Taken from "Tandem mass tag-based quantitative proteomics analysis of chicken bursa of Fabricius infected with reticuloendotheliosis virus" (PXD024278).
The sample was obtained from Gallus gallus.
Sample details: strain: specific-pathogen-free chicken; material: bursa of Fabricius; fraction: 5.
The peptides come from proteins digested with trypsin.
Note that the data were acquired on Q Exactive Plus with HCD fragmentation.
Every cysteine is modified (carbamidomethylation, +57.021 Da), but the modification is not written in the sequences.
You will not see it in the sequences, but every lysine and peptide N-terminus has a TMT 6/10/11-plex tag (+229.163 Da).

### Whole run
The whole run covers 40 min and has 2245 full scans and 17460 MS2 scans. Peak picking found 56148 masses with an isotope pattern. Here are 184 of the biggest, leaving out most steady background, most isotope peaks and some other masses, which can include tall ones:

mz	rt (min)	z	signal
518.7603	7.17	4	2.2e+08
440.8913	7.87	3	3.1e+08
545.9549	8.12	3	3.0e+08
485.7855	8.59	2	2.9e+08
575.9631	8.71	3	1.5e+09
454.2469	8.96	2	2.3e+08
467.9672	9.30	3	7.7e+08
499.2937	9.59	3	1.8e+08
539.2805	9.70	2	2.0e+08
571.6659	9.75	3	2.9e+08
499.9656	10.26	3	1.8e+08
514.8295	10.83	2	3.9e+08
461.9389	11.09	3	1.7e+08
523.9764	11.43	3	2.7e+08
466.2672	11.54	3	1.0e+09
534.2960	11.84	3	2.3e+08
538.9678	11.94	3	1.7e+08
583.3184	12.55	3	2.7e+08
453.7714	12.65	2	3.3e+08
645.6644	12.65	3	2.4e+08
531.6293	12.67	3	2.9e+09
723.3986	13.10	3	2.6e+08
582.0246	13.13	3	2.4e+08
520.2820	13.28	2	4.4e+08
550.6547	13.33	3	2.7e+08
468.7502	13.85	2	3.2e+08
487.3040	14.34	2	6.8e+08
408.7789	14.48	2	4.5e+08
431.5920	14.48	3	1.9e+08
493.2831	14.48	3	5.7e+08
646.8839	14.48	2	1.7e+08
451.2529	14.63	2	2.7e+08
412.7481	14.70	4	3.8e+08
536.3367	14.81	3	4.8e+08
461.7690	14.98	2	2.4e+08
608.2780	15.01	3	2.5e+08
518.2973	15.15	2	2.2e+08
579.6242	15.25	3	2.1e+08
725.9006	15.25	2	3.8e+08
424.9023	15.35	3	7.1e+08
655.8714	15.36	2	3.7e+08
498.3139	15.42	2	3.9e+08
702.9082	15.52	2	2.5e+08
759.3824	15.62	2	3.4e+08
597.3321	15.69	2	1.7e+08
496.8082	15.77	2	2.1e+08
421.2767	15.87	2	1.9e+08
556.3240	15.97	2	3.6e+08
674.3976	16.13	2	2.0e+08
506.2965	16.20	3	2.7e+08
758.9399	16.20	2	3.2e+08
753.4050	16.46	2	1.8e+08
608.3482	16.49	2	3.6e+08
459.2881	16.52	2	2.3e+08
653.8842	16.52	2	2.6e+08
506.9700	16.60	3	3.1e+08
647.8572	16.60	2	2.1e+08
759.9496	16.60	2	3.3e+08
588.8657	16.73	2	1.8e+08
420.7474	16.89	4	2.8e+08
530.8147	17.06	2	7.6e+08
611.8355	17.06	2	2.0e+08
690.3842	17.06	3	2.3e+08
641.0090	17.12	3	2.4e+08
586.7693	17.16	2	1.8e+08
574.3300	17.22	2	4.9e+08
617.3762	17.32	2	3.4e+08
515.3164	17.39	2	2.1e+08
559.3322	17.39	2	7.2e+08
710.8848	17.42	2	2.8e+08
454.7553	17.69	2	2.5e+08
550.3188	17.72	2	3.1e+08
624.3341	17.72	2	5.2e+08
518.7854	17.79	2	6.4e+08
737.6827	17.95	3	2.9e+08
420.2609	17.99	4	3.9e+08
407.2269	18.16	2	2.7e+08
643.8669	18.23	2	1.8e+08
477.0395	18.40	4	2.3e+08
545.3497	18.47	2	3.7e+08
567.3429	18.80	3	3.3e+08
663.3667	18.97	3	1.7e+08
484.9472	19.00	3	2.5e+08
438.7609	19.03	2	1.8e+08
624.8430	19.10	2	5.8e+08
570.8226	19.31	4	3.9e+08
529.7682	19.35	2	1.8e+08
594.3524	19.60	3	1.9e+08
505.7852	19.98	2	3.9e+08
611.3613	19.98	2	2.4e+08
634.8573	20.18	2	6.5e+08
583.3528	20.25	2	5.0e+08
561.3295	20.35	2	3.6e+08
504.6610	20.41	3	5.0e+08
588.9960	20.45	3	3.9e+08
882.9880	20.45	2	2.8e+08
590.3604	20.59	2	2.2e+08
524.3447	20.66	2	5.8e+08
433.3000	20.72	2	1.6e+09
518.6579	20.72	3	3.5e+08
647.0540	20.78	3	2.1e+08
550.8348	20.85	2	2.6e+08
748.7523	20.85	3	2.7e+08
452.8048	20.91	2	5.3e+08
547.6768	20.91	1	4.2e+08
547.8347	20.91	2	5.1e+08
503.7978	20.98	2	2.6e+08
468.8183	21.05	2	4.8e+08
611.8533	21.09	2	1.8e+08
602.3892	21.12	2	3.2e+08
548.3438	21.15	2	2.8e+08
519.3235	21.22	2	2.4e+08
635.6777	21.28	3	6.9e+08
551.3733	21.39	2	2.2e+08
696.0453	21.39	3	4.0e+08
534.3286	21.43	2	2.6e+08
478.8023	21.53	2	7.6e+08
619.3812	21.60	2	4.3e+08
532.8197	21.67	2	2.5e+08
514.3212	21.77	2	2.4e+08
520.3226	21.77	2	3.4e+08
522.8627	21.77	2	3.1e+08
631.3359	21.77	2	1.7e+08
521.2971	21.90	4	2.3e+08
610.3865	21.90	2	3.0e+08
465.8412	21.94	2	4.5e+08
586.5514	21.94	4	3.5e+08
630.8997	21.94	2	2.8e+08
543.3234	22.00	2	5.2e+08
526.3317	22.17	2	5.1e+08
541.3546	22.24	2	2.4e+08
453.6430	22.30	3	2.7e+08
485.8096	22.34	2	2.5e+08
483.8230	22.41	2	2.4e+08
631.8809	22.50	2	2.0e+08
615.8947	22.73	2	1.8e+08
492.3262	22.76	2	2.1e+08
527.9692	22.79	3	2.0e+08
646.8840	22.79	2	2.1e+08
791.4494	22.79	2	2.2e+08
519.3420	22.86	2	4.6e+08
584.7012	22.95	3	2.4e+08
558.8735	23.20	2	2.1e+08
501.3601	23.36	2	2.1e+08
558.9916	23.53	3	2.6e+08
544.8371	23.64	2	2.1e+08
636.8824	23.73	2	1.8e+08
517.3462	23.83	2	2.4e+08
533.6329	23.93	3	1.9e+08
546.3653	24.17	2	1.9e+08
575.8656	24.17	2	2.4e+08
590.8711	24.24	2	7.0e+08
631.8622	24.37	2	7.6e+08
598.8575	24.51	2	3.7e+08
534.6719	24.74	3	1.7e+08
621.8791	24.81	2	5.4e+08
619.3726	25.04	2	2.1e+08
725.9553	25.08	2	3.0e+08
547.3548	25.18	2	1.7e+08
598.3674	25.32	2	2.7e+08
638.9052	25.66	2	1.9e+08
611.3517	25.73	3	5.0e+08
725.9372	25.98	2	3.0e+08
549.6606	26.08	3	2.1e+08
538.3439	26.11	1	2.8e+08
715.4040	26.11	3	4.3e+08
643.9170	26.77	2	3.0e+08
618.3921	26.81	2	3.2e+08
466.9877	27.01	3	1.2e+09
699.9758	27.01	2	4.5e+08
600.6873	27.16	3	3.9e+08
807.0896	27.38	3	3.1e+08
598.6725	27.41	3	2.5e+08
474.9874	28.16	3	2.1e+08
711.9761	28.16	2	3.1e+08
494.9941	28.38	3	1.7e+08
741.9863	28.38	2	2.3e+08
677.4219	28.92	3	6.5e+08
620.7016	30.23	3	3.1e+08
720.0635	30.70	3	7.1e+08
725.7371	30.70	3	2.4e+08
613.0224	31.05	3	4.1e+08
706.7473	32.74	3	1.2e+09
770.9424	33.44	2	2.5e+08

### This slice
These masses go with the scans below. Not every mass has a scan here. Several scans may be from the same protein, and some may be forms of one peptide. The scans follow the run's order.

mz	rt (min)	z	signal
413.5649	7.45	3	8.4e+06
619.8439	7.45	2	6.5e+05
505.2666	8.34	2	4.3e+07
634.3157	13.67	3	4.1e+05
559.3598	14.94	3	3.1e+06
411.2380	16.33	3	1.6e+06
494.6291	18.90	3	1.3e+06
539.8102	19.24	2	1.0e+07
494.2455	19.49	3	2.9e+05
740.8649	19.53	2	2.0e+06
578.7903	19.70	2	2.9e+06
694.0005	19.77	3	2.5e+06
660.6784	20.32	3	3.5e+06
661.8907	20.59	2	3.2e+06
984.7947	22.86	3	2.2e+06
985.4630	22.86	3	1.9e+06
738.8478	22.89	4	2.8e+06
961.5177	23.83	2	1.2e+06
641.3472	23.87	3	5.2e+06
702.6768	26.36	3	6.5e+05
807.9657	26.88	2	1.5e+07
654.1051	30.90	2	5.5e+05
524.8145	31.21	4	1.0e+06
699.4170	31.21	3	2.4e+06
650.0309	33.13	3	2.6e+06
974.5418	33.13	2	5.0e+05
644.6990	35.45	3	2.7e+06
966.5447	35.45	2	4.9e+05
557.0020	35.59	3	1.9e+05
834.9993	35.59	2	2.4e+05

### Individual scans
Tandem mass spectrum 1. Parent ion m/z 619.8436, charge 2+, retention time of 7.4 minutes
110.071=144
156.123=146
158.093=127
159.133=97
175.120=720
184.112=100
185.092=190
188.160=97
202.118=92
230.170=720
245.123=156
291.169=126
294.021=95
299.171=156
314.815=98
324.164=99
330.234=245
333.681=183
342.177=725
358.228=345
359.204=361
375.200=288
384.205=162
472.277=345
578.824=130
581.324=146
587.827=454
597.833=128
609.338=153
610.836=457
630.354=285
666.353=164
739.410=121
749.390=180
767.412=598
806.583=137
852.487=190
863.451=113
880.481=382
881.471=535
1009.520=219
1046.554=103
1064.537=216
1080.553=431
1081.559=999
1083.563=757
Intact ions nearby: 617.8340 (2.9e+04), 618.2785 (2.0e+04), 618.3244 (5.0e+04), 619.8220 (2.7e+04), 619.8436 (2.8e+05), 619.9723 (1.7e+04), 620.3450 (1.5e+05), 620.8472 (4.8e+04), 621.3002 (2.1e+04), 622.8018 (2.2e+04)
Peak labels:
175.120: y_1 +R
359.204: y_3 +PS
630.354: y_6 +GTL
881.471: y_8 +NH
358.228: b_1 +Q
472.277: b_2 +N
609.338: b_3 +H
666.353: b_4 +G
333.681: b_4²⁺
767.412: b_5 +T
384.205: b_5²⁺
880.481: b_6 +L
158.093: y_1-NH3
245.123: y_2-NH3
342.177: y_3-NH3
749.390: b_5-H2O
375.200: b_5-H2O²⁺
863.451: b_6-NH3
1046.554: b_8-H2O
330.234: a_1
581.324: a_3
739.410: a_5
852.487: a_6
610.836: prec-H2O²⁺
185.092: PS internal
110.071: immonium H
230.170: cleaved tag
Call: QNHGTLPSR - very strong, 99%
Protein: Basement membrane-specific heparan sulfate proteoglycan core protein (HSPG2, A0A8V0Z3S9)

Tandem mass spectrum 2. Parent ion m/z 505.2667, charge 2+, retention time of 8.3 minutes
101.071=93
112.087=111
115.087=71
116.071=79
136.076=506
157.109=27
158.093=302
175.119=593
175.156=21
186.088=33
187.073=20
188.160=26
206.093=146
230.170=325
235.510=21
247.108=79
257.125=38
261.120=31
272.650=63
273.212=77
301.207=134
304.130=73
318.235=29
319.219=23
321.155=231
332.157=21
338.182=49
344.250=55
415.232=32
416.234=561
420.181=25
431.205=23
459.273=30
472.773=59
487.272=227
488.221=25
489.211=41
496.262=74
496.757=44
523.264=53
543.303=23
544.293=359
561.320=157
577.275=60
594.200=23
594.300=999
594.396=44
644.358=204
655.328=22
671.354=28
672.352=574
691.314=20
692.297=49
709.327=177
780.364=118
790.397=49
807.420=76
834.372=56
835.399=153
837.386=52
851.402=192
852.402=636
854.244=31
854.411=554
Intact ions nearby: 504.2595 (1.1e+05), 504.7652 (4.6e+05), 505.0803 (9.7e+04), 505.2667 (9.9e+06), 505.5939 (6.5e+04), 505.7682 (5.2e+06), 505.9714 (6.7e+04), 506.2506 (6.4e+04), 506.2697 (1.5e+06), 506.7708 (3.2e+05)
Peak labels:
175.119: y_1 +R
338.182: y_2 +Y
523.264: y_4 +GQ
594.300: y_5 +A
709.327: y_6 +D
301.207: b_1 +A
416.234: b_2 +D
487.272: b_3 +A
544.293: b_4 +G
672.352: b_5 +Q
157.109: y_1-H2O
158.093: y_1-NH3
321.155: y_2-NH3
577.275: y_5-NH3
691.314: y_6-H2O
692.297: y_6-NH3
655.328: b_5-NH3
273.212: a_1
459.273: a_3
644.358: a_5
496.262: prec-H2O²⁺
496.757: prec-NH3²⁺
186.088: GQ internal
187.073: DA internal
257.125: AGQ internal
101.071: immonium Q
112.087: immonium R-NH3
136.076: immonium Y
230.170: cleaved tag
Call: ADAGQYR - very strong, 99%
Protein: Basement membrane-specific heparan sulfate proteoglycan core protein (HSPG2, A0A8V0Z3S9)

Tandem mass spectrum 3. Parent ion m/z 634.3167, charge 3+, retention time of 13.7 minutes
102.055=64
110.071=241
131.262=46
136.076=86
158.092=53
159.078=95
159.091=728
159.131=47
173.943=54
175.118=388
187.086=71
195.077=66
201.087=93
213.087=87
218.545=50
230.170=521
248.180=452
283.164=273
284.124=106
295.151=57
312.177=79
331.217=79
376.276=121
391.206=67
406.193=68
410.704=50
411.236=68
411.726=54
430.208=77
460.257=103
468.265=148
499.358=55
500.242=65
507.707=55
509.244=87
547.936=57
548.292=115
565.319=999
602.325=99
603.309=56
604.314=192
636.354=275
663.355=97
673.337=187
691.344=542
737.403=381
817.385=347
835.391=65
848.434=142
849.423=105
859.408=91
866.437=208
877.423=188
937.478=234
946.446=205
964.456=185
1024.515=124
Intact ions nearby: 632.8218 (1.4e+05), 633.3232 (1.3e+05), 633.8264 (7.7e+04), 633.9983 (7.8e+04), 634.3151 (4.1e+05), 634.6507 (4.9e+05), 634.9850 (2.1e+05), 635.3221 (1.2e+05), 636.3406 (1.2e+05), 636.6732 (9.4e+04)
Peak labels:
175.118: y_1 +R
312.177: y_2 +H
468.265: y_4 +GV
565.319: y_5 +P
283.164: y_5²⁺
636.354: y_6 +A
737.403: y_7 +T
937.478: y_9 +AE
1024.515: y_10 +S
331.217: b_1 +T
460.257: b_2 +E
604.314: b_4 +SG
691.344: b_5 +S
877.423: b_6 +W
964.456: b_7 +S
158.092: y_1-NH3
295.151: y_2-NH3
548.292: y_5-NH3
848.434: y_8-H2O
849.423: y_8-NH3
673.337: b_5-H2O
859.408: b_6-H2O
946.446: b_7-H2O
159.078: SA internal
201.087: AE internal
391.206: PGVH internal
102.055: immonium E
110.071: immonium H
159.091: immonium W
230.170: cleaved tag
Call: TESGSWSAETAPGVHR - very strong, 99%
Protein: SH2 domain containing 1A (SH2D1A, E1BV81)

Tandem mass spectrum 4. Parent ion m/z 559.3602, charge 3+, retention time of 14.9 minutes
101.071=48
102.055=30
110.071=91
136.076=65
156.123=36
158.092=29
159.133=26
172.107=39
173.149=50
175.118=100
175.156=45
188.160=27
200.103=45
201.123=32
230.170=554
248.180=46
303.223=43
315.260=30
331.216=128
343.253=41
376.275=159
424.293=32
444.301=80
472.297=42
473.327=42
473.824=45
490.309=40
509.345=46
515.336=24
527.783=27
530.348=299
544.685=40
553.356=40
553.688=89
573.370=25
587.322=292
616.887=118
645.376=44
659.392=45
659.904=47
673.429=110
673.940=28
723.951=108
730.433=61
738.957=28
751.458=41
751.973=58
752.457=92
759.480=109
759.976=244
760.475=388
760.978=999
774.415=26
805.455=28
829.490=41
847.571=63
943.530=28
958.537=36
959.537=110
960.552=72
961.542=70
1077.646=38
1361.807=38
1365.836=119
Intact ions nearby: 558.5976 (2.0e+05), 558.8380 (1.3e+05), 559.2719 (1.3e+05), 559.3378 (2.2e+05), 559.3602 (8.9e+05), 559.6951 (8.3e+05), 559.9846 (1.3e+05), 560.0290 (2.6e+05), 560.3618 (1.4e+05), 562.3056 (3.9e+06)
Peak labels:
376.275: y_1 +K
847.571: y_3 +NK
424.293: y_3²⁺
473.824: y_4²⁺ +V
509.345: y_5²⁺ +A
573.370: y_6²⁺ +Q
616.887: y_7²⁺ +S
673.429: y_8²⁺ +I
331.216: b_1 +T
444.301: b_2 +I
659.392: b_4 +SQ
730.433: b_5 +A
829.490: b_6 +V
943.530: b_7 +N
303.223: a_1
553.356: prec-H2O³⁺
553.688: prec-NH3³⁺
101.071: immonium Q
230.170: cleaved tag
Call: TISQAVNKK - very strong, 99%
Protein: Nck-associated protein 1 (NCKAP1, A0A8V0YC99)

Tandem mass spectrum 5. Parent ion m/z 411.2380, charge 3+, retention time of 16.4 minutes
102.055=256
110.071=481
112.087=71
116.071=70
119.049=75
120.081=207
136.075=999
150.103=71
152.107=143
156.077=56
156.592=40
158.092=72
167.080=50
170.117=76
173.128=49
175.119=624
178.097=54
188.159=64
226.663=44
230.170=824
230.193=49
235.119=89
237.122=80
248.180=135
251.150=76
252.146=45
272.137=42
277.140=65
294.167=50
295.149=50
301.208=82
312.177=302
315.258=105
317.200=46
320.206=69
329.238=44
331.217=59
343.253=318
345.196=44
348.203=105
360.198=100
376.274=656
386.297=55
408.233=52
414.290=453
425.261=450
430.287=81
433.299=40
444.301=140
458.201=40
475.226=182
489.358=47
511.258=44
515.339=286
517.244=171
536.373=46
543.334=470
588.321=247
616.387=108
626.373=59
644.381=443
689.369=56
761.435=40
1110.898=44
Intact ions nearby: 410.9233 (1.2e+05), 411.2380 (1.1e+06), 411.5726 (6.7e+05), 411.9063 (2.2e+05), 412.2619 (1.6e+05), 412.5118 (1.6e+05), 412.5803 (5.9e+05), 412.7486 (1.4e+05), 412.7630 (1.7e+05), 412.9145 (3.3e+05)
Peak labels:
175.119: y_1 +R
312.177: y_2 +H
156.592: y_2²⁺
425.261: y_3 +L
588.321: y_4 +Y
689.369: y_5 +T
343.253: b_1 +L
414.290: b_2 +A
543.334: b_3 +E
644.381: b_4 +T
158.092: y_1-NH3
294.167: y_2-H2O
295.149: y_2-NH3
408.233: y_3-NH3
626.373: b_4-H2O
315.258: a_1
386.297: a_2
515.339: a_3
616.387: a_4
251.150: LH internal
102.055: immonium E
110.071: immonium H
112.087: immonium R-NH3
136.075: immonium Y
230.170: cleaved tag
Call: LAETYLHR - very strong, 99%
Protein: Probable ATP-dependent RNA helicase DDX6 (DDX6, Q5ZKB9)

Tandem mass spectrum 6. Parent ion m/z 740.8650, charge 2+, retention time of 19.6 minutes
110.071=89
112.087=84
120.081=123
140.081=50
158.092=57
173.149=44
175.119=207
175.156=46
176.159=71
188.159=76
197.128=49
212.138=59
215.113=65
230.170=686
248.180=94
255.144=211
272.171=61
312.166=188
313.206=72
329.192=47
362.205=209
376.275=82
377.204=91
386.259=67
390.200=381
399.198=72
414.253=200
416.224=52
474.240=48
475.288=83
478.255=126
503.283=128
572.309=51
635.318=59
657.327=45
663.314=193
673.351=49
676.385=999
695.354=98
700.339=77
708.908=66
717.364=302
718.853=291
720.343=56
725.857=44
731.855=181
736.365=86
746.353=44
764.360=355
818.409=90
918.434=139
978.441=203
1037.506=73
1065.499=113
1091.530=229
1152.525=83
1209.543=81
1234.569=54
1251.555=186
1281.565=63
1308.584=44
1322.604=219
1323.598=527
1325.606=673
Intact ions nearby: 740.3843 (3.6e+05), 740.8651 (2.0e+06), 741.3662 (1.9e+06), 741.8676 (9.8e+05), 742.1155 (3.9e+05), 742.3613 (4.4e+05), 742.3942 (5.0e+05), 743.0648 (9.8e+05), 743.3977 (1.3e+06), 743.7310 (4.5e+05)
Peak labels:
175.119: y_1 +R
272.171: y_2 +P
329.192: y_3 +G
416.224: y_4 +S
717.364: y_7 +PGF
818.409: y_8 +T
978.441: y_9 +C
1091.530: y_10 +L
390.200: b_1 +C
503.283: b_2 +L
663.314: b_3 +C
764.360: b_4 +T
918.434: b_6 +PG
1065.499: b_7 +F
1152.525: b_8 +S
158.092: y_1-NH3
255.144: y_2-NH3
312.166: y_3-NH3
399.198: y_4-NH3
700.339: y_7-NH3
746.353: b_4-H2O
362.205: a_1
475.288: a_2
635.318: a_3
736.365: a_4
1037.506: a_7
731.855: prec-H2O²⁺
112.087: immonium R-NH3
120.081: immonium F
230.170: cleaved tag
Call: CLCTPGFSGPR - very strong, 99%
Protein: Basement membrane-specific heparan sulfate proteoglycan core protein (HSPG2, A0A8V0Z3S9)

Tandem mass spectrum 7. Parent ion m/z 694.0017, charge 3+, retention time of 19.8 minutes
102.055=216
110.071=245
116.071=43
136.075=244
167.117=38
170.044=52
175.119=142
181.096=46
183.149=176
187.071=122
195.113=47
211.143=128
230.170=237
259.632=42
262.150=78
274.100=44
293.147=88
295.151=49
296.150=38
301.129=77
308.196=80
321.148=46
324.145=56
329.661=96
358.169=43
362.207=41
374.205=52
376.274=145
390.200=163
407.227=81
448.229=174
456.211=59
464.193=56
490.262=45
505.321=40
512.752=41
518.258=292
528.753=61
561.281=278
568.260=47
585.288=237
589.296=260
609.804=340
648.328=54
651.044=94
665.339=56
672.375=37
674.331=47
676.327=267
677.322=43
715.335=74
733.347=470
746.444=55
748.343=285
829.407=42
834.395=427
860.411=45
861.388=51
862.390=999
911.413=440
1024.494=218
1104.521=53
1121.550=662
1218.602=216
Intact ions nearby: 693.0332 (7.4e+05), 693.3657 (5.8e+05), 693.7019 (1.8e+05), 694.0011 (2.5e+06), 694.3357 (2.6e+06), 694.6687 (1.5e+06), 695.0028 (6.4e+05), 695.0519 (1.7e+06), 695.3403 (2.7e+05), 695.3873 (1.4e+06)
Peak labels:
175.119: y_1 +R
262.150: y_2 +S
448.229: y_3 +W
585.288: y_4 +H
293.147: y_4²⁺
911.413: y_6 +YY
456.211: y_6²⁺
1024.494: y_7 +L
512.752: y_7²⁺
1121.550: y_8 +P
561.281: y_8²⁺
1218.602: y_9 +P
609.804: y_9²⁺
674.331: y_10²⁺ +E
390.200: b_1 +C
518.258: b_2 +Q
589.296: b_3 +A
676.327: b_4 +S
733.347: b_5 +G
862.390: b_6 +E
568.260: y_4-NH3
1104.521: y_8-NH3
715.335: b_5-H2O
362.207: a_1
490.262: a_2
648.328: a_4
834.395: a_6
167.117: PP-CO internal
183.149: PL-CO internal
187.071: GE internal
195.113: PP internal
211.143: PL internal
274.100: SGE internal
296.150: HW-CO internal
301.129: YH internal
308.196: PPL internal
324.145: HW internal
374.205: PLY internal
464.193: YYH internal
860.411: PLYYHW internal
102.055: immonium E
110.071: immonium H
136.075: immonium Y
230.170: cleaved tag
Call: CQASGEPPLYYHWSR - very strong, 99%
Protein: Basement membrane-specific heparan sulfate proteoglycan core protein (HSPG2, A0A8V0Z3S9)

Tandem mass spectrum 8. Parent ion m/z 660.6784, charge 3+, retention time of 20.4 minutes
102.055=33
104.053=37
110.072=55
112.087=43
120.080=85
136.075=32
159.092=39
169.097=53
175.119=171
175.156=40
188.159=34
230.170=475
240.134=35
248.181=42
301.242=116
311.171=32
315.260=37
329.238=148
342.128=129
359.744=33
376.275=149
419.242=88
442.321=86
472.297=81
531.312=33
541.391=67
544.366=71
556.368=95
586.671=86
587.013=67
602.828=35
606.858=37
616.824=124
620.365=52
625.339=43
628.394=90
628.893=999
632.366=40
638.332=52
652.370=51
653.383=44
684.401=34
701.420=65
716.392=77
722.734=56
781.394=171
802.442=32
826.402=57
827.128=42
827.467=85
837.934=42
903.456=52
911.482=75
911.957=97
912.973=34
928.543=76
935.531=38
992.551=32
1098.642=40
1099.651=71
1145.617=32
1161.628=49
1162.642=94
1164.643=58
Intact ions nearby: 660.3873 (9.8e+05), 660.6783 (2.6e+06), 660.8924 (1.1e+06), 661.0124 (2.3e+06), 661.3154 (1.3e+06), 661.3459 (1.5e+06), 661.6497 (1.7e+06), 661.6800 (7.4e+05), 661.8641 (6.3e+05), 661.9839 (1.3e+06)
Peak labels:
175.119: y_1 +R
419.242: y_3 +IM
826.402: y_15²⁺
329.238: b_1 +V
531.312: b_3 +MA
632.366: b_4 +T
781.394: b_13²⁺
837.934: b_14²⁺ +I
903.456: b_15²⁺ +M
301.242: a_1
104.053: immonium M
112.087: immonium R-NH3
230.170: cleaved tag
Call: VMATTGGTNLRDDIMR - weak, 60%; or anything else - weak, 40%
Protein: Probable ATP-dependent RNA helicase DDX6 (DDX6, Q5ZKB9), if the peptide is right

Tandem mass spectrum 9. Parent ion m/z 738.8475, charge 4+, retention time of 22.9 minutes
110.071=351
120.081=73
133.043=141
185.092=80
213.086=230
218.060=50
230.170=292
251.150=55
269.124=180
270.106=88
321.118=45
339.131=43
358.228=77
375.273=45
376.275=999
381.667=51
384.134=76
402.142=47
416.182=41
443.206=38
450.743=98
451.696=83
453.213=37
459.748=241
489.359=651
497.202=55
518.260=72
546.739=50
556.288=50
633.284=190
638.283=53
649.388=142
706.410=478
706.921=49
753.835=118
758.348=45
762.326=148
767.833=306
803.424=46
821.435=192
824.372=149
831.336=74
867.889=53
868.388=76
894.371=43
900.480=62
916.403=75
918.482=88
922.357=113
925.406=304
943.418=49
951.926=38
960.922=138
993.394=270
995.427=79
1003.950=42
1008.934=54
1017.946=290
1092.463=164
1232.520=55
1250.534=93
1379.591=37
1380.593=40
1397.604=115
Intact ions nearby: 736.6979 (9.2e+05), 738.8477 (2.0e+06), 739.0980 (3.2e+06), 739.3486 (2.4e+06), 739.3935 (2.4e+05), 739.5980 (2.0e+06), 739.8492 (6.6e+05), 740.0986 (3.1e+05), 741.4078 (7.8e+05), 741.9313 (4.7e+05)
Peak labels:
376.275: y_1 +K
489.359: y_2 +L
649.388: y_3 +C
706.410: y_4 +G
821.435: y_5 +D
918.482: y_6 +P
459.748: y_6²⁺
358.228: b_1 +Q
518.260: b_2 +C
633.284: b_3 +D
762.326: b_4 +E
922.357: b_5 +C
993.394: b_6 +A
1092.463: b_7 +V
1250.534: b_9 +GT
1397.604: b_10 +F
767.833: b_11²⁺ +H
824.372: b_12²⁺ +L
867.889: b_13²⁺ +S
925.406: b_14²⁺ +D
960.922: b_15²⁺ +A
1017.946: b_16²⁺ +N
1232.520: b_20²⁺
803.424: y_5-H2O
900.480: y_6-H2O
450.743: y_6-H2O²⁺
1379.591: b_10-H2O
916.403: b_14-H2O²⁺
951.926: b_15-H2O²⁺
1008.934: b_16-H2O²⁺
185.092: PD-CO internal
213.086: PD internal
218.060: GC internal
251.150: HL internal
270.106: PDG internal
443.206: GTFH internal
110.071: immonium H
120.081: immonium F
133.043: immonium C(cam)
230.170: cleaved tag
868.388: b_13²⁺+i
1380.593: b_10-H2O+i
Call: QCDECAVGTFHLSDANPDGCLK - very strong, 99%
Protein: Basement membrane-specific heparan sulfate proteoglycan core protein (HSPG2, A0A8V0Z3S9)

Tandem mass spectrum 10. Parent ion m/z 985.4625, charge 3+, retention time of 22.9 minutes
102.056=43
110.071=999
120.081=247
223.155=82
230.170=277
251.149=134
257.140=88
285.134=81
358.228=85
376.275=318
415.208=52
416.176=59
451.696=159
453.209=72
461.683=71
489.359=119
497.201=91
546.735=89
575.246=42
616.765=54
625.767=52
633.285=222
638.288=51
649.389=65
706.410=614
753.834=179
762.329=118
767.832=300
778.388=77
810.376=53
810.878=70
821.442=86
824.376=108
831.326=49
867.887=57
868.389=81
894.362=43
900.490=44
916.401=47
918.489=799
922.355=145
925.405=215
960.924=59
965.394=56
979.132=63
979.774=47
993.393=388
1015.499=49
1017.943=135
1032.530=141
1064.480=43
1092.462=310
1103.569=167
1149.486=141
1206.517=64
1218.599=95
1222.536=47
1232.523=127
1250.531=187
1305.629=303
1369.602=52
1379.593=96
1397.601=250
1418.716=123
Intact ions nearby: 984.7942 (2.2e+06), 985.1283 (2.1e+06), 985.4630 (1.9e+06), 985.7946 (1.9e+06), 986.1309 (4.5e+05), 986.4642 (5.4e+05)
Peak labels:
376.275: y_1 +K
489.359: y_2 +L
649.389: y_3 +C
706.410: y_4 +G
821.442: y_5 +D
918.489: y_6 +P
1032.530: y_7 +N
1103.569: y_8 +A
1218.599: y_9 +D
1305.629: y_10 +S
1418.716: y_11 +L
778.388: y_12²⁺ +H
358.228: b_1 +Q
633.285: b_3 +CD
762.329: b_4 +E
922.355: b_5 +C
993.393: b_6 +A
1092.462: b_7 +V
1149.486: b_8 +G
1250.531: b_9 +T
1397.601: b_10 +F
767.832: b_11²⁺ +H
824.376: b_12²⁺ +L
867.887: b_13²⁺ +S
925.405: b_14²⁺ +D
960.924: b_15²⁺ +A
1017.943: b_16²⁺ +N
1015.499: y_7-NH3
1379.593: b_10-H2O
916.401: b_14-H2O²⁺
894.362: a_5
965.394: a_6
1222.536: a_9
1369.602: a_10
223.155: HL-CO internal
251.149: HL internal
257.140: FH-CO internal
285.134: FH internal
453.209: HLSD internal
102.056: immonium E
110.071: immonium H
120.081: immonium F
230.170: cleaved tag
868.389: b_13²⁺+i
Call: QCDECAVGTFHLSDANPDGCLK picked at isotope +2 - very strong, 99%
Protein: Basement membrane-specific heparan sulfate proteoglycan core protein (HSPG2, A0A8V0Z3S9)

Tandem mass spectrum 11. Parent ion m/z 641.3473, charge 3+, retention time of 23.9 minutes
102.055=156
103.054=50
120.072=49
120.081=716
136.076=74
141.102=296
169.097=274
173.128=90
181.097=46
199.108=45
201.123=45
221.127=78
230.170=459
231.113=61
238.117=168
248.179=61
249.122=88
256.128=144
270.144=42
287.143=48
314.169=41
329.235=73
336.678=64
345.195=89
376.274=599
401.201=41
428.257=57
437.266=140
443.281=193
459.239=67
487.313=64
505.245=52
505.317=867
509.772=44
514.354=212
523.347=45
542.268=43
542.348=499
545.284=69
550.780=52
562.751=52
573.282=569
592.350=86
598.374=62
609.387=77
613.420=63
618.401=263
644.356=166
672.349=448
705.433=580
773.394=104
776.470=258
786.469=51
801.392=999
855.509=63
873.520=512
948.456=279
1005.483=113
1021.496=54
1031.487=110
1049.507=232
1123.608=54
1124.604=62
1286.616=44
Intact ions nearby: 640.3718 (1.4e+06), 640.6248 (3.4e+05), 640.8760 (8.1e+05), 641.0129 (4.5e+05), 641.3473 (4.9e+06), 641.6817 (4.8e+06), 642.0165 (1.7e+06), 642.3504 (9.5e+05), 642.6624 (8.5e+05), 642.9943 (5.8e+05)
Peak labels:
376.274: y_1 +K
505.317: y_2 +E
618.401: y_3 +I
705.433: y_4 +S
776.470: y_5 +A
873.520: y_6 +P
437.266: y_6²⁺
345.195: b_1 +D
459.239: b_2 +N
573.282: b_3 +N
672.349: b_4 +V
801.392: b_5 +E
948.456: b_6 +F
1049.507: b_7 +T
855.509: y_6-H2O
428.257: y_6-H2O²⁺
1031.487: b_7-H2O
1286.616: b_10-H2O
545.284: a_3
644.356: a_4
773.394: a_5
141.102: PA-CO internal
169.097: PA internal
173.128: SI-CO internal
181.097: TP-H2O internal
199.108: TP internal
201.123: SI internal
221.127: FT-CO internal
231.113: FT-H2O internal
238.117: PAS-H2O internal
249.122: FT internal
256.128: PAS internal
270.144: TPA internal
401.201: ASIE internal
102.055: immonium E
120.081: immonium F
230.170: cleaved tag
Call: DNNVEFTPASIEK - very strong, 99%
Protein: Mesencephalic astrocyte derived neurotrophic factor (MANF, A0A8V1A7N4)

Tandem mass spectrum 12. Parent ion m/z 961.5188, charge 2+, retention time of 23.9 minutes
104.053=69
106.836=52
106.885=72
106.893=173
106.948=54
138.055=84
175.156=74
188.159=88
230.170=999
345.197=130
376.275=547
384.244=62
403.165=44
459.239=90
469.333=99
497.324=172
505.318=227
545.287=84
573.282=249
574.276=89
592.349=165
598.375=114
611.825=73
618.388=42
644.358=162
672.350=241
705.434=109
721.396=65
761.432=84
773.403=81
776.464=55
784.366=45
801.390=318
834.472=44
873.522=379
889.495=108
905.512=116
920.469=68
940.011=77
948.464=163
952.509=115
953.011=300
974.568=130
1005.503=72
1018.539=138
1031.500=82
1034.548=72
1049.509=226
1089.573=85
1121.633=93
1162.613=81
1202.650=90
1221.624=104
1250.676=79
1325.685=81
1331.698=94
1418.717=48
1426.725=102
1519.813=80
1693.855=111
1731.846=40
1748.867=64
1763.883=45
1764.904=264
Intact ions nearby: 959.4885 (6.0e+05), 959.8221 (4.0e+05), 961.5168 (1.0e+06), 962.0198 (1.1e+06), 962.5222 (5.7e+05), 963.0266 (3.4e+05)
Same neutral mass as scan 11, in a different charge state and at about the same time. The peaks in common include scan 11's b_5, b_6, b_7, y_1, y_2, y_4, y_5 and y_6.
Peak labels:
376.275: y_1 +K
505.318: y_2 +E
705.434: y_4 +SI
776.464: y_5 +A
873.522: y_6 +P
974.568: y_7 +T
1121.633: y_8 +F
1250.676: y_9 +E
345.197: b_1 +D
459.239: b_2 +N
573.282: b_3 +N
672.350: b_4 +V
801.390: b_5 +E
948.464: b_6 +F
1049.509: b_7 +T
784.366: b_5-NH3
1031.500: b_7-H2O
545.287: a_3
644.358: a_4
920.469: a_6
952.509: prec-H2O²⁺
953.011: prec-NH3²⁺
230.170: cleaved tag
Call: DNNVEFTPASIEK - very strong, 98%
Protein: Mesencephalic astrocyte derived neurotrophic factor (MANF, A0A8V1A7N4)

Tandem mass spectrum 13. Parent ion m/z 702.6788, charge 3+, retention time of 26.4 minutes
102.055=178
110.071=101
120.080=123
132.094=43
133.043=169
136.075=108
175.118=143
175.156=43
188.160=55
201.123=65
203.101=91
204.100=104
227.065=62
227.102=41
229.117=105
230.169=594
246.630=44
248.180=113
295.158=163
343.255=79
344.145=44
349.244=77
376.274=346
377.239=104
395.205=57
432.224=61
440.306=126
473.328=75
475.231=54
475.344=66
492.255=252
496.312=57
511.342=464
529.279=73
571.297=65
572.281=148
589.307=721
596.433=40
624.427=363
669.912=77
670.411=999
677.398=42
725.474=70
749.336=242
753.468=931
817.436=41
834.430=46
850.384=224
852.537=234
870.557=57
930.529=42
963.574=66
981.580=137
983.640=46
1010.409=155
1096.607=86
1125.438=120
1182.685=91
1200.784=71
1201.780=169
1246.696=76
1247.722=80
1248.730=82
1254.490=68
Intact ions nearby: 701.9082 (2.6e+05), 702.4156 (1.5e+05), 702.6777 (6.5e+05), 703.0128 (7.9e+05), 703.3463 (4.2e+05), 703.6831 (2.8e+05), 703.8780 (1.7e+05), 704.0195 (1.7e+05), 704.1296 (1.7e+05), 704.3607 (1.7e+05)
Peak labels:
175.118: y_1 +R
395.205: y_3 +GY
492.255: y_4 +P
246.630: y_4²⁺
589.307: y_5 +P
295.158: y_5²⁺
749.336: y_6 +C
850.384: y_7 +T
1010.409: y_8 +C
1125.438: y_9 +D
1254.490: y_10 +E
440.306: b_2 +PL
511.342: b_3 +A
624.427: b_4 +L
753.468: b_5 +E
852.537: b_6 +V
981.580: b_7 +E
1096.607: b_8 +D
475.231: y_4-NH3
572.281: y_5-NH3
963.574: b_7-H2O
596.433: a_4
725.474: a_5
201.123: EV-CO internal
229.117: EV internal
344.145: VED internal
102.055: immonium E
133.043: immonium C(cam)
136.075: immonium Y
230.169: cleaved tag
Call: PLALEVEDCTCPPGYR - very strong, 99%
Protein: Basement membrane-specific heparan sulfate proteoglycan core protein (HSPG2, A0A8V0Z3S9)

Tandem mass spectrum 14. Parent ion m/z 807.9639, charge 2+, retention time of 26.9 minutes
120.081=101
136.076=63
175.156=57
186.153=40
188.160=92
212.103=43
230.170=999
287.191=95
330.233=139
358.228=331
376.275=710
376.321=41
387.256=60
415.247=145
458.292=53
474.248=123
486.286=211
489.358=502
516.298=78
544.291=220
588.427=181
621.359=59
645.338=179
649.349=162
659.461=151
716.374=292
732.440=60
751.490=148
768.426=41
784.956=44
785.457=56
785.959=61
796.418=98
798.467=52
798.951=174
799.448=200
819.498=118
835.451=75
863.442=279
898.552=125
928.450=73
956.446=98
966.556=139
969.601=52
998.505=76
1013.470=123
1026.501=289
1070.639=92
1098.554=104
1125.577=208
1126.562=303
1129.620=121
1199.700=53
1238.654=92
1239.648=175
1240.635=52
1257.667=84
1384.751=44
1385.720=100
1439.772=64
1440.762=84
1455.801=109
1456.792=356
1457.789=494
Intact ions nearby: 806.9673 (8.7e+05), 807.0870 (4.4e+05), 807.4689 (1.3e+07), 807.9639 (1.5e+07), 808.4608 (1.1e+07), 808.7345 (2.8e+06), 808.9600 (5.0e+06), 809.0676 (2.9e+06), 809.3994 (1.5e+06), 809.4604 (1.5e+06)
Peak labels:
376.275: y_1 +K
489.358: y_2 +L
588.427: y_3 +V
751.490: y_4 +Y
898.552: y_5 +F
969.601: y_6 +A
1070.639: y_7 +T
287.191: b_1 +G
415.247: b_2 +Q
544.291: b_3 +E
645.338: b_4 +T
716.374: b_5 +A
863.442: b_6 +F
1026.501: b_7 +Y
1125.577: b_8 +V
1238.654: b_9 +L
387.256: a_2
516.298: a_3
835.451: a_6
998.505: a_7
798.467: prec-H2O²⁺
798.951: prec-NH3²⁺
120.081: immonium F
136.076: immonium Y
230.170: cleaved tag
799.448: prec-NH3²⁺+i
1239.648: b_9+i
Call: GQETAFYVLK picked at isotope +1 - strong, 90%
Protein: Basement membrane-specific heparan sulfate proteoglycan core protein (HSPG2, A0A8V0Z3S9)

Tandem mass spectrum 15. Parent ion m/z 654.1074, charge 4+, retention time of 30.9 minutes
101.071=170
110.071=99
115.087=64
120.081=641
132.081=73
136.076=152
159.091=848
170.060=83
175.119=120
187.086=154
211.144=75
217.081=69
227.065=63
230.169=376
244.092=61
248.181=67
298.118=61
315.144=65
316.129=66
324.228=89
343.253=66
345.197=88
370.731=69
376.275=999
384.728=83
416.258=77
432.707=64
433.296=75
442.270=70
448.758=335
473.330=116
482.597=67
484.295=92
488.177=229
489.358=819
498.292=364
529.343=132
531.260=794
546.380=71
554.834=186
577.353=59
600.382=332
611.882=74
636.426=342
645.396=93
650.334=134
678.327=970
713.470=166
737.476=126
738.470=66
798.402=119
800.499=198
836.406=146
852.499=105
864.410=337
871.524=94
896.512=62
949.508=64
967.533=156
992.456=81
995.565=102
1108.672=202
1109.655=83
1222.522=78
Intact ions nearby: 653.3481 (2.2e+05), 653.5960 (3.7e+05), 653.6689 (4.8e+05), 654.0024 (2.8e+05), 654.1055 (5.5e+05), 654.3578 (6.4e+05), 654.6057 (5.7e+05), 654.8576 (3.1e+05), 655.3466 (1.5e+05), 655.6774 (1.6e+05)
Peak labels: -
Call: none found

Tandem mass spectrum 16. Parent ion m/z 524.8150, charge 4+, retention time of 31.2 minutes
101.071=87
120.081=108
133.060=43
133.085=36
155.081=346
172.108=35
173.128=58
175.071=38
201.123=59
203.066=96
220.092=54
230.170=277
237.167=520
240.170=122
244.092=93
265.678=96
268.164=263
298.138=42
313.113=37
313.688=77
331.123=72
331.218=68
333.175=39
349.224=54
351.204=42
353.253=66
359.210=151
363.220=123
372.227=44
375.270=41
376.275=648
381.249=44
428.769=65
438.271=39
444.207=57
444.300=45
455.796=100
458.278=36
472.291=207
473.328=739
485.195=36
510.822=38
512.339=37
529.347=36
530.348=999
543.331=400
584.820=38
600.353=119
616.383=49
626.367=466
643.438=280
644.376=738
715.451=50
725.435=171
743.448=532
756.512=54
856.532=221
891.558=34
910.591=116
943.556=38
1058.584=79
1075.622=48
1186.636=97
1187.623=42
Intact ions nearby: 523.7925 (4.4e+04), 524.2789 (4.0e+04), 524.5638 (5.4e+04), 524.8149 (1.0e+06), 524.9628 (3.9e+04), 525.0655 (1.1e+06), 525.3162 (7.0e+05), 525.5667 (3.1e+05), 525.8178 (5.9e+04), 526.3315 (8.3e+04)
Peak labels:
376.275: y_1 +K
473.328: y_2 +P
237.167: y_2²⁺
530.348: y_3 +G
265.678: y_3²⁺
643.438: y_4 +L
756.512: y_5 +L
910.591: y_7 +PG
455.796: y_7²⁺
359.210: b_1 +E
472.291: b_2 +L
543.331: b_3 +A
644.376: b_4 +T
743.448: b_5 +V
856.532: b_6 +L
943.556: b_7 +S
1058.584: b_8 +D
1186.636: b_9 +Q
512.339: y_3-H2O
626.367: b_4-H2O
725.435: b_5-H2O
331.218: a_1
444.300: a_2
616.383: a_4
715.451: a_5
155.081: PG internal
173.128: TV-CO internal
175.071: SD-CO internal
201.123: TV internal
203.066: SD internal
244.092: DQ internal
268.164: PGL internal
313.113: SDQ-H2O internal
331.123: SDQ internal
381.249: PGLL internal
438.271: PGLLG internal
444.207: LSDQ internal
101.071: immonium Q
230.170: cleaved tag
Call: ELATVLSDQPGLLGPK - very strong, 99%
Protein: Nck-associated protein 1 (NCKAP1, A0A8V0YC99)

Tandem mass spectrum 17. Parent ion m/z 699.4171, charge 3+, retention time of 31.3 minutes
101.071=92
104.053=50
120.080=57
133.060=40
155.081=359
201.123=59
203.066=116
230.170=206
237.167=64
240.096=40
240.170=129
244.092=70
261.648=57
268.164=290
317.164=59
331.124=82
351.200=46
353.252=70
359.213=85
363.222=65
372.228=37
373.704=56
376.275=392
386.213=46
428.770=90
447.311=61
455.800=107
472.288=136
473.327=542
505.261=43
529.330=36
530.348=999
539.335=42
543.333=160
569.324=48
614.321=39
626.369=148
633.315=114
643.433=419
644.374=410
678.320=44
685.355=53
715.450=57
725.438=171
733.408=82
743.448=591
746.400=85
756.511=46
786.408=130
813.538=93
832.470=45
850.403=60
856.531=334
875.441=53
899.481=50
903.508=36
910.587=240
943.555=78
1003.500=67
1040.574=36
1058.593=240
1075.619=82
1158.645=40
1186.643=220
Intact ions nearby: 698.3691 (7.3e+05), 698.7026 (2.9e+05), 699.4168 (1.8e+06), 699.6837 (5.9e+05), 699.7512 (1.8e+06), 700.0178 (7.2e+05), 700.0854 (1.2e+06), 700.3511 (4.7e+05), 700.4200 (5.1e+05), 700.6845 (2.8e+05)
The same neutral mass as scan 16, in a different charge state and at about the same time. Shared peaks include scan 16's y_1, y_2, y_2²⁺, y_3, y_4, y_5, y_7 and y_7²⁺.
Peak labels:
376.275: y_1 +K
473.327: y_2 +P
237.167: y_2²⁺
530.348: y_3 +G
643.433: y_4 +L
756.511: y_5 +L
813.538: y_6 +G
910.587: y_7 +P
455.800: y_7²⁺
359.213: b_1 +E
472.288: b_2 +L
543.333: b_3 +A
644.374: b_4 +T
743.448: b_5 +V
856.531: b_6 +L
943.555: b_7 +S
1058.593: b_8 +D
1186.643: b_9 +Q
626.369: b_4-H2O
725.438: b_5-H2O
1040.574: b_8-H2O
715.450: a_5
155.081: PG internal
201.123: TV internal
203.066: SD internal
244.092: DQ internal
268.164: PGL internal
331.124: SDQ internal
101.071: immonium Q
230.170: cleaved tag
Call: ELATVLSDQPGLLGPK - very strong, 99%
Protein: Nck-associated protein 1 (NCKAP1, A0A8V0YC99)

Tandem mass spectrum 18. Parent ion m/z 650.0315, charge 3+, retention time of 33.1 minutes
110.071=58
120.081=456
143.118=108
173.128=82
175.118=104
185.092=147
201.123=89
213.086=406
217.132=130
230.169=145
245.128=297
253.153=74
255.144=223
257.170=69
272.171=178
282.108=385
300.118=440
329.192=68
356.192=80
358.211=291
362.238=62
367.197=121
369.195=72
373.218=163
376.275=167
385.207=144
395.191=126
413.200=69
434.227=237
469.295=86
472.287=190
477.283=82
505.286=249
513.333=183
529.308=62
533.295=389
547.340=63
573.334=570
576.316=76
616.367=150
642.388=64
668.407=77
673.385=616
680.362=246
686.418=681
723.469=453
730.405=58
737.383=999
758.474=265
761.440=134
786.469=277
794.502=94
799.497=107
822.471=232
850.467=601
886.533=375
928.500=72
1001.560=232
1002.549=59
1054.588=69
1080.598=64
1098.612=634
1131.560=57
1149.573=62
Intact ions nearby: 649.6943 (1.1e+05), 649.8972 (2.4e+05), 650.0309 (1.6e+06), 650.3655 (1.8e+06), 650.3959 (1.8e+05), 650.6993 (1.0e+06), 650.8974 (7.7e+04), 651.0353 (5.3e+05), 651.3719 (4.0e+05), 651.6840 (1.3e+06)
Peak labels:
175.118: y_1 +R
272.171: y_2 +P
373.218: y_3 +T
472.287: y_4 +V
573.334: y_5 +T
686.418: y_6 +L
799.497: y_7 +I
886.533: y_8 +S
1001.560: y_9 +D
1098.612: y_10 +P
434.227: b_2 +GM(ox)
533.295: b_3 +V
680.362: b_4 +F
737.383: b_5 +G
850.467: b_6 +I
1149.573: b_9 +PDS
255.144: y_2-NH3
356.192: y_3-NH3
668.407: y_6-H2O
1080.598: y_10-H2O
469.295: b_3-CH4SO
616.367: b_4-CH4SO
673.385: b_5-CH4SO
786.469: b_6-CH4SO
1131.560: b_9-H2O
822.471: a_6
173.128: SI-CO internal
185.092: PD-CO internal
201.123: SI internal
213.086: PD internal
282.108: PDS-H2O internal
300.118: PDS internal
413.200: IPDS internal
120.081: immonium F
230.169: cleaved tag
Call: GM(ox)VFGIPDSILTVTPR - very strong, 99%
Protein: Basement membrane-specific heparan sulfate proteoglycan core protein (HSPG2, A0A8V0Z3S9)

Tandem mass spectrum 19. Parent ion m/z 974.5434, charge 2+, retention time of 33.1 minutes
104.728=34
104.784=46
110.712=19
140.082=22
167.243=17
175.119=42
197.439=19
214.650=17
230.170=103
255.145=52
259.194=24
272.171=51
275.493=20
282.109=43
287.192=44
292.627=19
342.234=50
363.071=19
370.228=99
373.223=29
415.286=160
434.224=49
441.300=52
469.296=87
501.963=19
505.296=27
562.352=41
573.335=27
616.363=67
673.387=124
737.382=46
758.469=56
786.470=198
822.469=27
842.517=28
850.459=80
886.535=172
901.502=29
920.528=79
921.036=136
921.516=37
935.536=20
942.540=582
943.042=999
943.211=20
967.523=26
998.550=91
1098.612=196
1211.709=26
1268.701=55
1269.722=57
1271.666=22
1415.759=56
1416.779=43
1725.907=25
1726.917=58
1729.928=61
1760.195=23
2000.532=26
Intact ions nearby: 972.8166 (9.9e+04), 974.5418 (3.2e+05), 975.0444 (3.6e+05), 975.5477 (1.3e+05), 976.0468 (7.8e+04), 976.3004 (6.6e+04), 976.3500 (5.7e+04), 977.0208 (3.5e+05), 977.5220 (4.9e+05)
The same neutral mass as scan 18, at another charge and at about the same time. Shared peaks include scan 18's b_5, b_6, y_1, y_2, y_3, y_5, y_8 and y_10.
Peak labels:
175.119: y_1 +R
272.171: y_2 +P
373.223: y_3 +T
573.335: y_5 +TV
886.535: y_8 +SIL
1098.612: y_10 +PD
1211.709: y_11 +I
1268.701: y_12 +G
287.192: b_1 +G
434.224: b_2 +M(ox)
737.382: b_5 +VFG
850.459: b_6 +I
255.145: y_2-NH3
370.228: b_2-CH4SO
469.296: b_3-CH4SO
616.363: b_4-CH4SO
673.387: b_5-CH4SO
786.470: b_6-CH4SO
998.550: b_8-CH4SO
259.194: a_1
505.296: a_3
822.469: a_6
942.540: prec-CH4SO²⁺
230.170: cleaved tag
943.042: prec-CH4SO²⁺+i
Call: GM(ox)VFGIPDSILTVTPR - very strong, 99%
Protein: Basement membrane-specific heparan sulfate proteoglycan core protein (HSPG2, A0A8V0Z3S9)

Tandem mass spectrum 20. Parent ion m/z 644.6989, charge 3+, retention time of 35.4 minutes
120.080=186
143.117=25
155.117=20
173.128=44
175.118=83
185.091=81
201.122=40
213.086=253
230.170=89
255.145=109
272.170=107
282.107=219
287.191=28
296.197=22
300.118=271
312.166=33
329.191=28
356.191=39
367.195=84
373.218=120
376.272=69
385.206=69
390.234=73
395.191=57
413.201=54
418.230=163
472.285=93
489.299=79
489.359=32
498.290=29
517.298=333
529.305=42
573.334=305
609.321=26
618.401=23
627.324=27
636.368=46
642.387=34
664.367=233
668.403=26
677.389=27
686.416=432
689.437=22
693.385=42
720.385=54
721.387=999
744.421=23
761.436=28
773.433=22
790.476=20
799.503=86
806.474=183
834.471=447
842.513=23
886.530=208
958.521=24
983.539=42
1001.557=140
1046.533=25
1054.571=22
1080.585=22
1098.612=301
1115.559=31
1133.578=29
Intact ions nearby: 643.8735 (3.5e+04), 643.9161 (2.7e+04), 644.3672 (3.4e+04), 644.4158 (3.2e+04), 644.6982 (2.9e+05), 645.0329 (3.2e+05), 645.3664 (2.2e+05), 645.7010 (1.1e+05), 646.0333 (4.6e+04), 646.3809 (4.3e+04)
Relative to scan 19, the neutral mass is about 16.00 Da lighter. The peaks in common include that scan's b_1, y_1, y_2, y_3, y_5, y_8 and y_10. Moved by the same mass: that scan's b_2 to 418.230, b_5 to 721.387, b_6 to 834.471.
Peak labels:
175.118: y_1 +R
272.170: y_2 +P
373.218: y_3 +T
472.285: y_4 +V
573.334: y_5 +T
686.416: y_6 +L
799.503: y_7 +I
886.530: y_8 +S
1001.557: y_9 +D
1098.612: y_10 +P
287.191: b_1 +G
418.230: b_2 +M
517.298: b_3 +V
664.367: b_4 +F
721.387: b_5 +G
834.471: b_6 +I
1133.578: b_9 +PDS
255.145: y_2-NH3
356.191: y_3-NH3
668.403: y_6-H2O
983.539: y_9-H2O
390.234: a_2
489.299: a_3
636.368: a_4
806.474: a_6
173.128: SI-CO internal
185.091: PD-CO internal
201.122: SI internal
213.086: PD internal
282.107: PDS-H2O internal
300.118: PDS internal
413.201: IPDS internal
120.080: immonium F
230.170: cleaved tag
Call: GMVFGIPDSILTVTPR - very strong, 99%
Protein: Basement membrane-specific heparan sulfate proteoglycan core protein (HSPG2, A0A8V0Z3S9)

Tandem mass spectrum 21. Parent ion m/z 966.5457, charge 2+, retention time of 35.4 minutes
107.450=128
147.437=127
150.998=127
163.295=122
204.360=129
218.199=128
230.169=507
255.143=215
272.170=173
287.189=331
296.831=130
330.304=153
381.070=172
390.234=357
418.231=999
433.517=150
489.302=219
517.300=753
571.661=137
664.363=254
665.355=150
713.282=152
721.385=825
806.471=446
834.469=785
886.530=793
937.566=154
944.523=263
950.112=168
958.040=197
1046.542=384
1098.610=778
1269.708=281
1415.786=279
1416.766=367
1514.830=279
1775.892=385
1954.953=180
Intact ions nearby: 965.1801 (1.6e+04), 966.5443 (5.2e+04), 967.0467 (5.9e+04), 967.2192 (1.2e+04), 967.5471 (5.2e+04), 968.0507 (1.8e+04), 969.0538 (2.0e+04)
The same neutral mass as scan 20, at another charge and at about the same time. Shared peaks include that scan's b_2, b_3, b_4, b_5, b_6, y_2, y_8 and y_10.
Peak labels:
272.170: y_2 +PR
886.530: y_8
1098.610: y_10 +PD
1415.786: y_13 +FGI
1514.830: y_14 +V
287.189: b_1 +G
418.231: b_2 +M
517.300: b_3 +V
664.363: b_4 +F
721.385: b_5 +G
834.469: b_6 +I
1046.542: b_8 +PD
255.143: y_2-NH3
390.234: a_2
489.302: a_3
806.471: a_6
230.169: cleaved tag
Call: GMVFGIPDSILTVTPR - very strong, 99%
Protein: Basement membrane-specific heparan sulfate proteoglycan core protein (HSPG2, A0A8V0Z3S9)

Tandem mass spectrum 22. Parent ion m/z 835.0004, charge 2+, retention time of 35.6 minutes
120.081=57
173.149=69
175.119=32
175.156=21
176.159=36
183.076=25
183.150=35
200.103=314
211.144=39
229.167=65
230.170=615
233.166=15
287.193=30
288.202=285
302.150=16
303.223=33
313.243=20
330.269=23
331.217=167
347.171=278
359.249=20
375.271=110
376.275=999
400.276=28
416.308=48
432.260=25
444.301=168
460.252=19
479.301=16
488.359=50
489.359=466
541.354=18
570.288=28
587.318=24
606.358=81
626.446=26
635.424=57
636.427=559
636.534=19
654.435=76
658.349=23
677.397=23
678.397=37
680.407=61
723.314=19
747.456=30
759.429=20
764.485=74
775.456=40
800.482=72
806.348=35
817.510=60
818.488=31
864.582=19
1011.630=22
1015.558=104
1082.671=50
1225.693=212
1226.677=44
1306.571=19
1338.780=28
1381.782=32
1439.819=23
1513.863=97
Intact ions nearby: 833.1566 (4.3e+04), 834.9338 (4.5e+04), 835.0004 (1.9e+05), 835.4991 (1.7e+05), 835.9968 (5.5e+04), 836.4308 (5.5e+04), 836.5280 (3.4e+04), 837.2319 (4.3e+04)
Peak labels:
175.119: y_1 +R
288.202: y_2 +L
587.318: y_5 +PSD
658.349: y_6 +A
1015.558: y_9 +PLF
1225.693: y_11 +PL
1338.780: y_12 +L
331.217: b_1 +T
444.301: b_2 +L
541.354: b_3 +P
654.435: b_4 +L
864.582: b_6 +PL
1011.630: b_7 +F
1082.671: b_8 +A
1381.782: b_11 +PSD
570.288: y_5-NH3
636.427: b_4-H2O
303.223: a_1
416.308: a_2
626.446: a_4
120.081: immonium F
230.170: cleaved tag
Call: TLPLPLFAPSDLR - very strong, 99%
Protein: Titin-cap (TCAP, A0A8V1A1B3)

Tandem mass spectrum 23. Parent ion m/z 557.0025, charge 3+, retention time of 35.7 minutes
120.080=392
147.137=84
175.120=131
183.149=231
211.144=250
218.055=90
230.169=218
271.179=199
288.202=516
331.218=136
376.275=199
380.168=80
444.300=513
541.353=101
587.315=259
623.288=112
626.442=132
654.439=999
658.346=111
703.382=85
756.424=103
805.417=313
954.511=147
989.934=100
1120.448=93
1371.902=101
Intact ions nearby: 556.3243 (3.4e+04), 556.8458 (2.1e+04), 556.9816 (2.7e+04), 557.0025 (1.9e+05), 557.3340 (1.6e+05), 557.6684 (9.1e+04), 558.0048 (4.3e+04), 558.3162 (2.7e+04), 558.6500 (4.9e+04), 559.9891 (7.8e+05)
The same neutral mass as scan 22, at another charge and at about the same time. Shared peaks include that scan's b_1, b_2, b_3, b_4, y_1, y_2, y_5 and y_6.
Peak labels:
175.120: y_1 +R
288.202: y_2 +L
587.315: y_5 +PSD
658.346: y_6 +A
805.417: y_7 +F
331.218: b_1 +T
444.300: b_2 +L
541.353: b_3 +P
654.439: b_4 +L
271.179: y_2-NH3
626.442: a_4
183.149: LP-CO internal
211.144: LP internal
120.080: immonium F
230.169: cleaved tag
Call: TLPLPLFAPSDLR - very strong, 99%
Protein: Titin-cap (TCAP, A0A8V1A1B3)

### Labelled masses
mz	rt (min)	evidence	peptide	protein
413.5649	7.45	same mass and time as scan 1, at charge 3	QNHGTLPSR	HSPG2
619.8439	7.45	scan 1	QNHGTLPSR	HSPG2
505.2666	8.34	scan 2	ADAGQYR	HSPG2
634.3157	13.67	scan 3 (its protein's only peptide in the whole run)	TESGSWSAETAPGVHR	SH2D1A (rests on one peptide)
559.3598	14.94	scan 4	TISQAVNKK	NCKAP1
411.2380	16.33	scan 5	LAETYLHR	DDX6
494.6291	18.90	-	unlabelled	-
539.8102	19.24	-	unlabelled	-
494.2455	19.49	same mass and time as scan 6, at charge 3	CLCTPGFSGPR	HSPG2
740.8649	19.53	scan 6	CLCTPGFSGPR	HSPG2
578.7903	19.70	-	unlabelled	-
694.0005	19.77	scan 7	CQASGEPPLYYHWSR	HSPG2
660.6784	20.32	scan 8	VMATTGGTNLRDDIMR (uncertain)	DDX6, if the peptide is right
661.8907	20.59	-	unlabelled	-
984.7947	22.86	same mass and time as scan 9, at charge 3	QCDECAVGTFHLSDANPDGCLK	HSPG2
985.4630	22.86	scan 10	QCDECAVGTFHLSDANPDGCLK picked at isotope +2	HSPG2
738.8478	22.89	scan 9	QCDECAVGTFHLSDANPDGCLK	HSPG2
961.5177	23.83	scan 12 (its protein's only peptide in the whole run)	DNNVEFTPASIEK	MANF (rests on one peptide)
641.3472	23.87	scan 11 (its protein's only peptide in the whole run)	DNNVEFTPASIEK	MANF (rests on one peptide)
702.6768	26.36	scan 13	PLALEVEDCTCPPGYR	HSPG2
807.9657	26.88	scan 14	GQETAFYVLK picked at isotope +1	HSPG2
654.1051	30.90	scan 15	unlabelled	-
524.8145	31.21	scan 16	ELATVLSDQPGLLGPK	NCKAP1
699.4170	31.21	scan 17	ELATVLSDQPGLLGPK	NCKAP1
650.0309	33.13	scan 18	GM(ox)VFGIPDSILTVTPR	HSPG2
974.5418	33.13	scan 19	GM(ox)VFGIPDSILTVTPR	HSPG2
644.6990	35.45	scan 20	GMVFGIPDSILTVTPR	HSPG2
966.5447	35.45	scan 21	GMVFGIPDSILTVTPR	HSPG2
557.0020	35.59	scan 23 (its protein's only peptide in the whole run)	TLPLPLFAPSDLR	TCAP (rests on one peptide)
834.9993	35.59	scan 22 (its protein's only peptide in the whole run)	TLPLPLFAPSDLR	TCAP (rests on one peptide)

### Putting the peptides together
- Scans 1, 2, 6, 7, 9, 10, 13, 14, 18, 19, 20 and 21: 8 peptides of Basement membrane-specific heparan sulfate proteoglycan core protein (HSPG2, A0A8V0Z3S9). These scans cover residues 474-489, 889-910, 1105-1120, 1680-1694, 1791-1799, 3341-3347, 3442-3451 and 3912-3922 of its 4167 residues.
- Scans 4, 16 and 17: 2 peptides of Nck-associated protein 1 (NCKAP1, A0A8V0YC99). These scans cover residues 393-408 and 677-685 of its 1169 residues.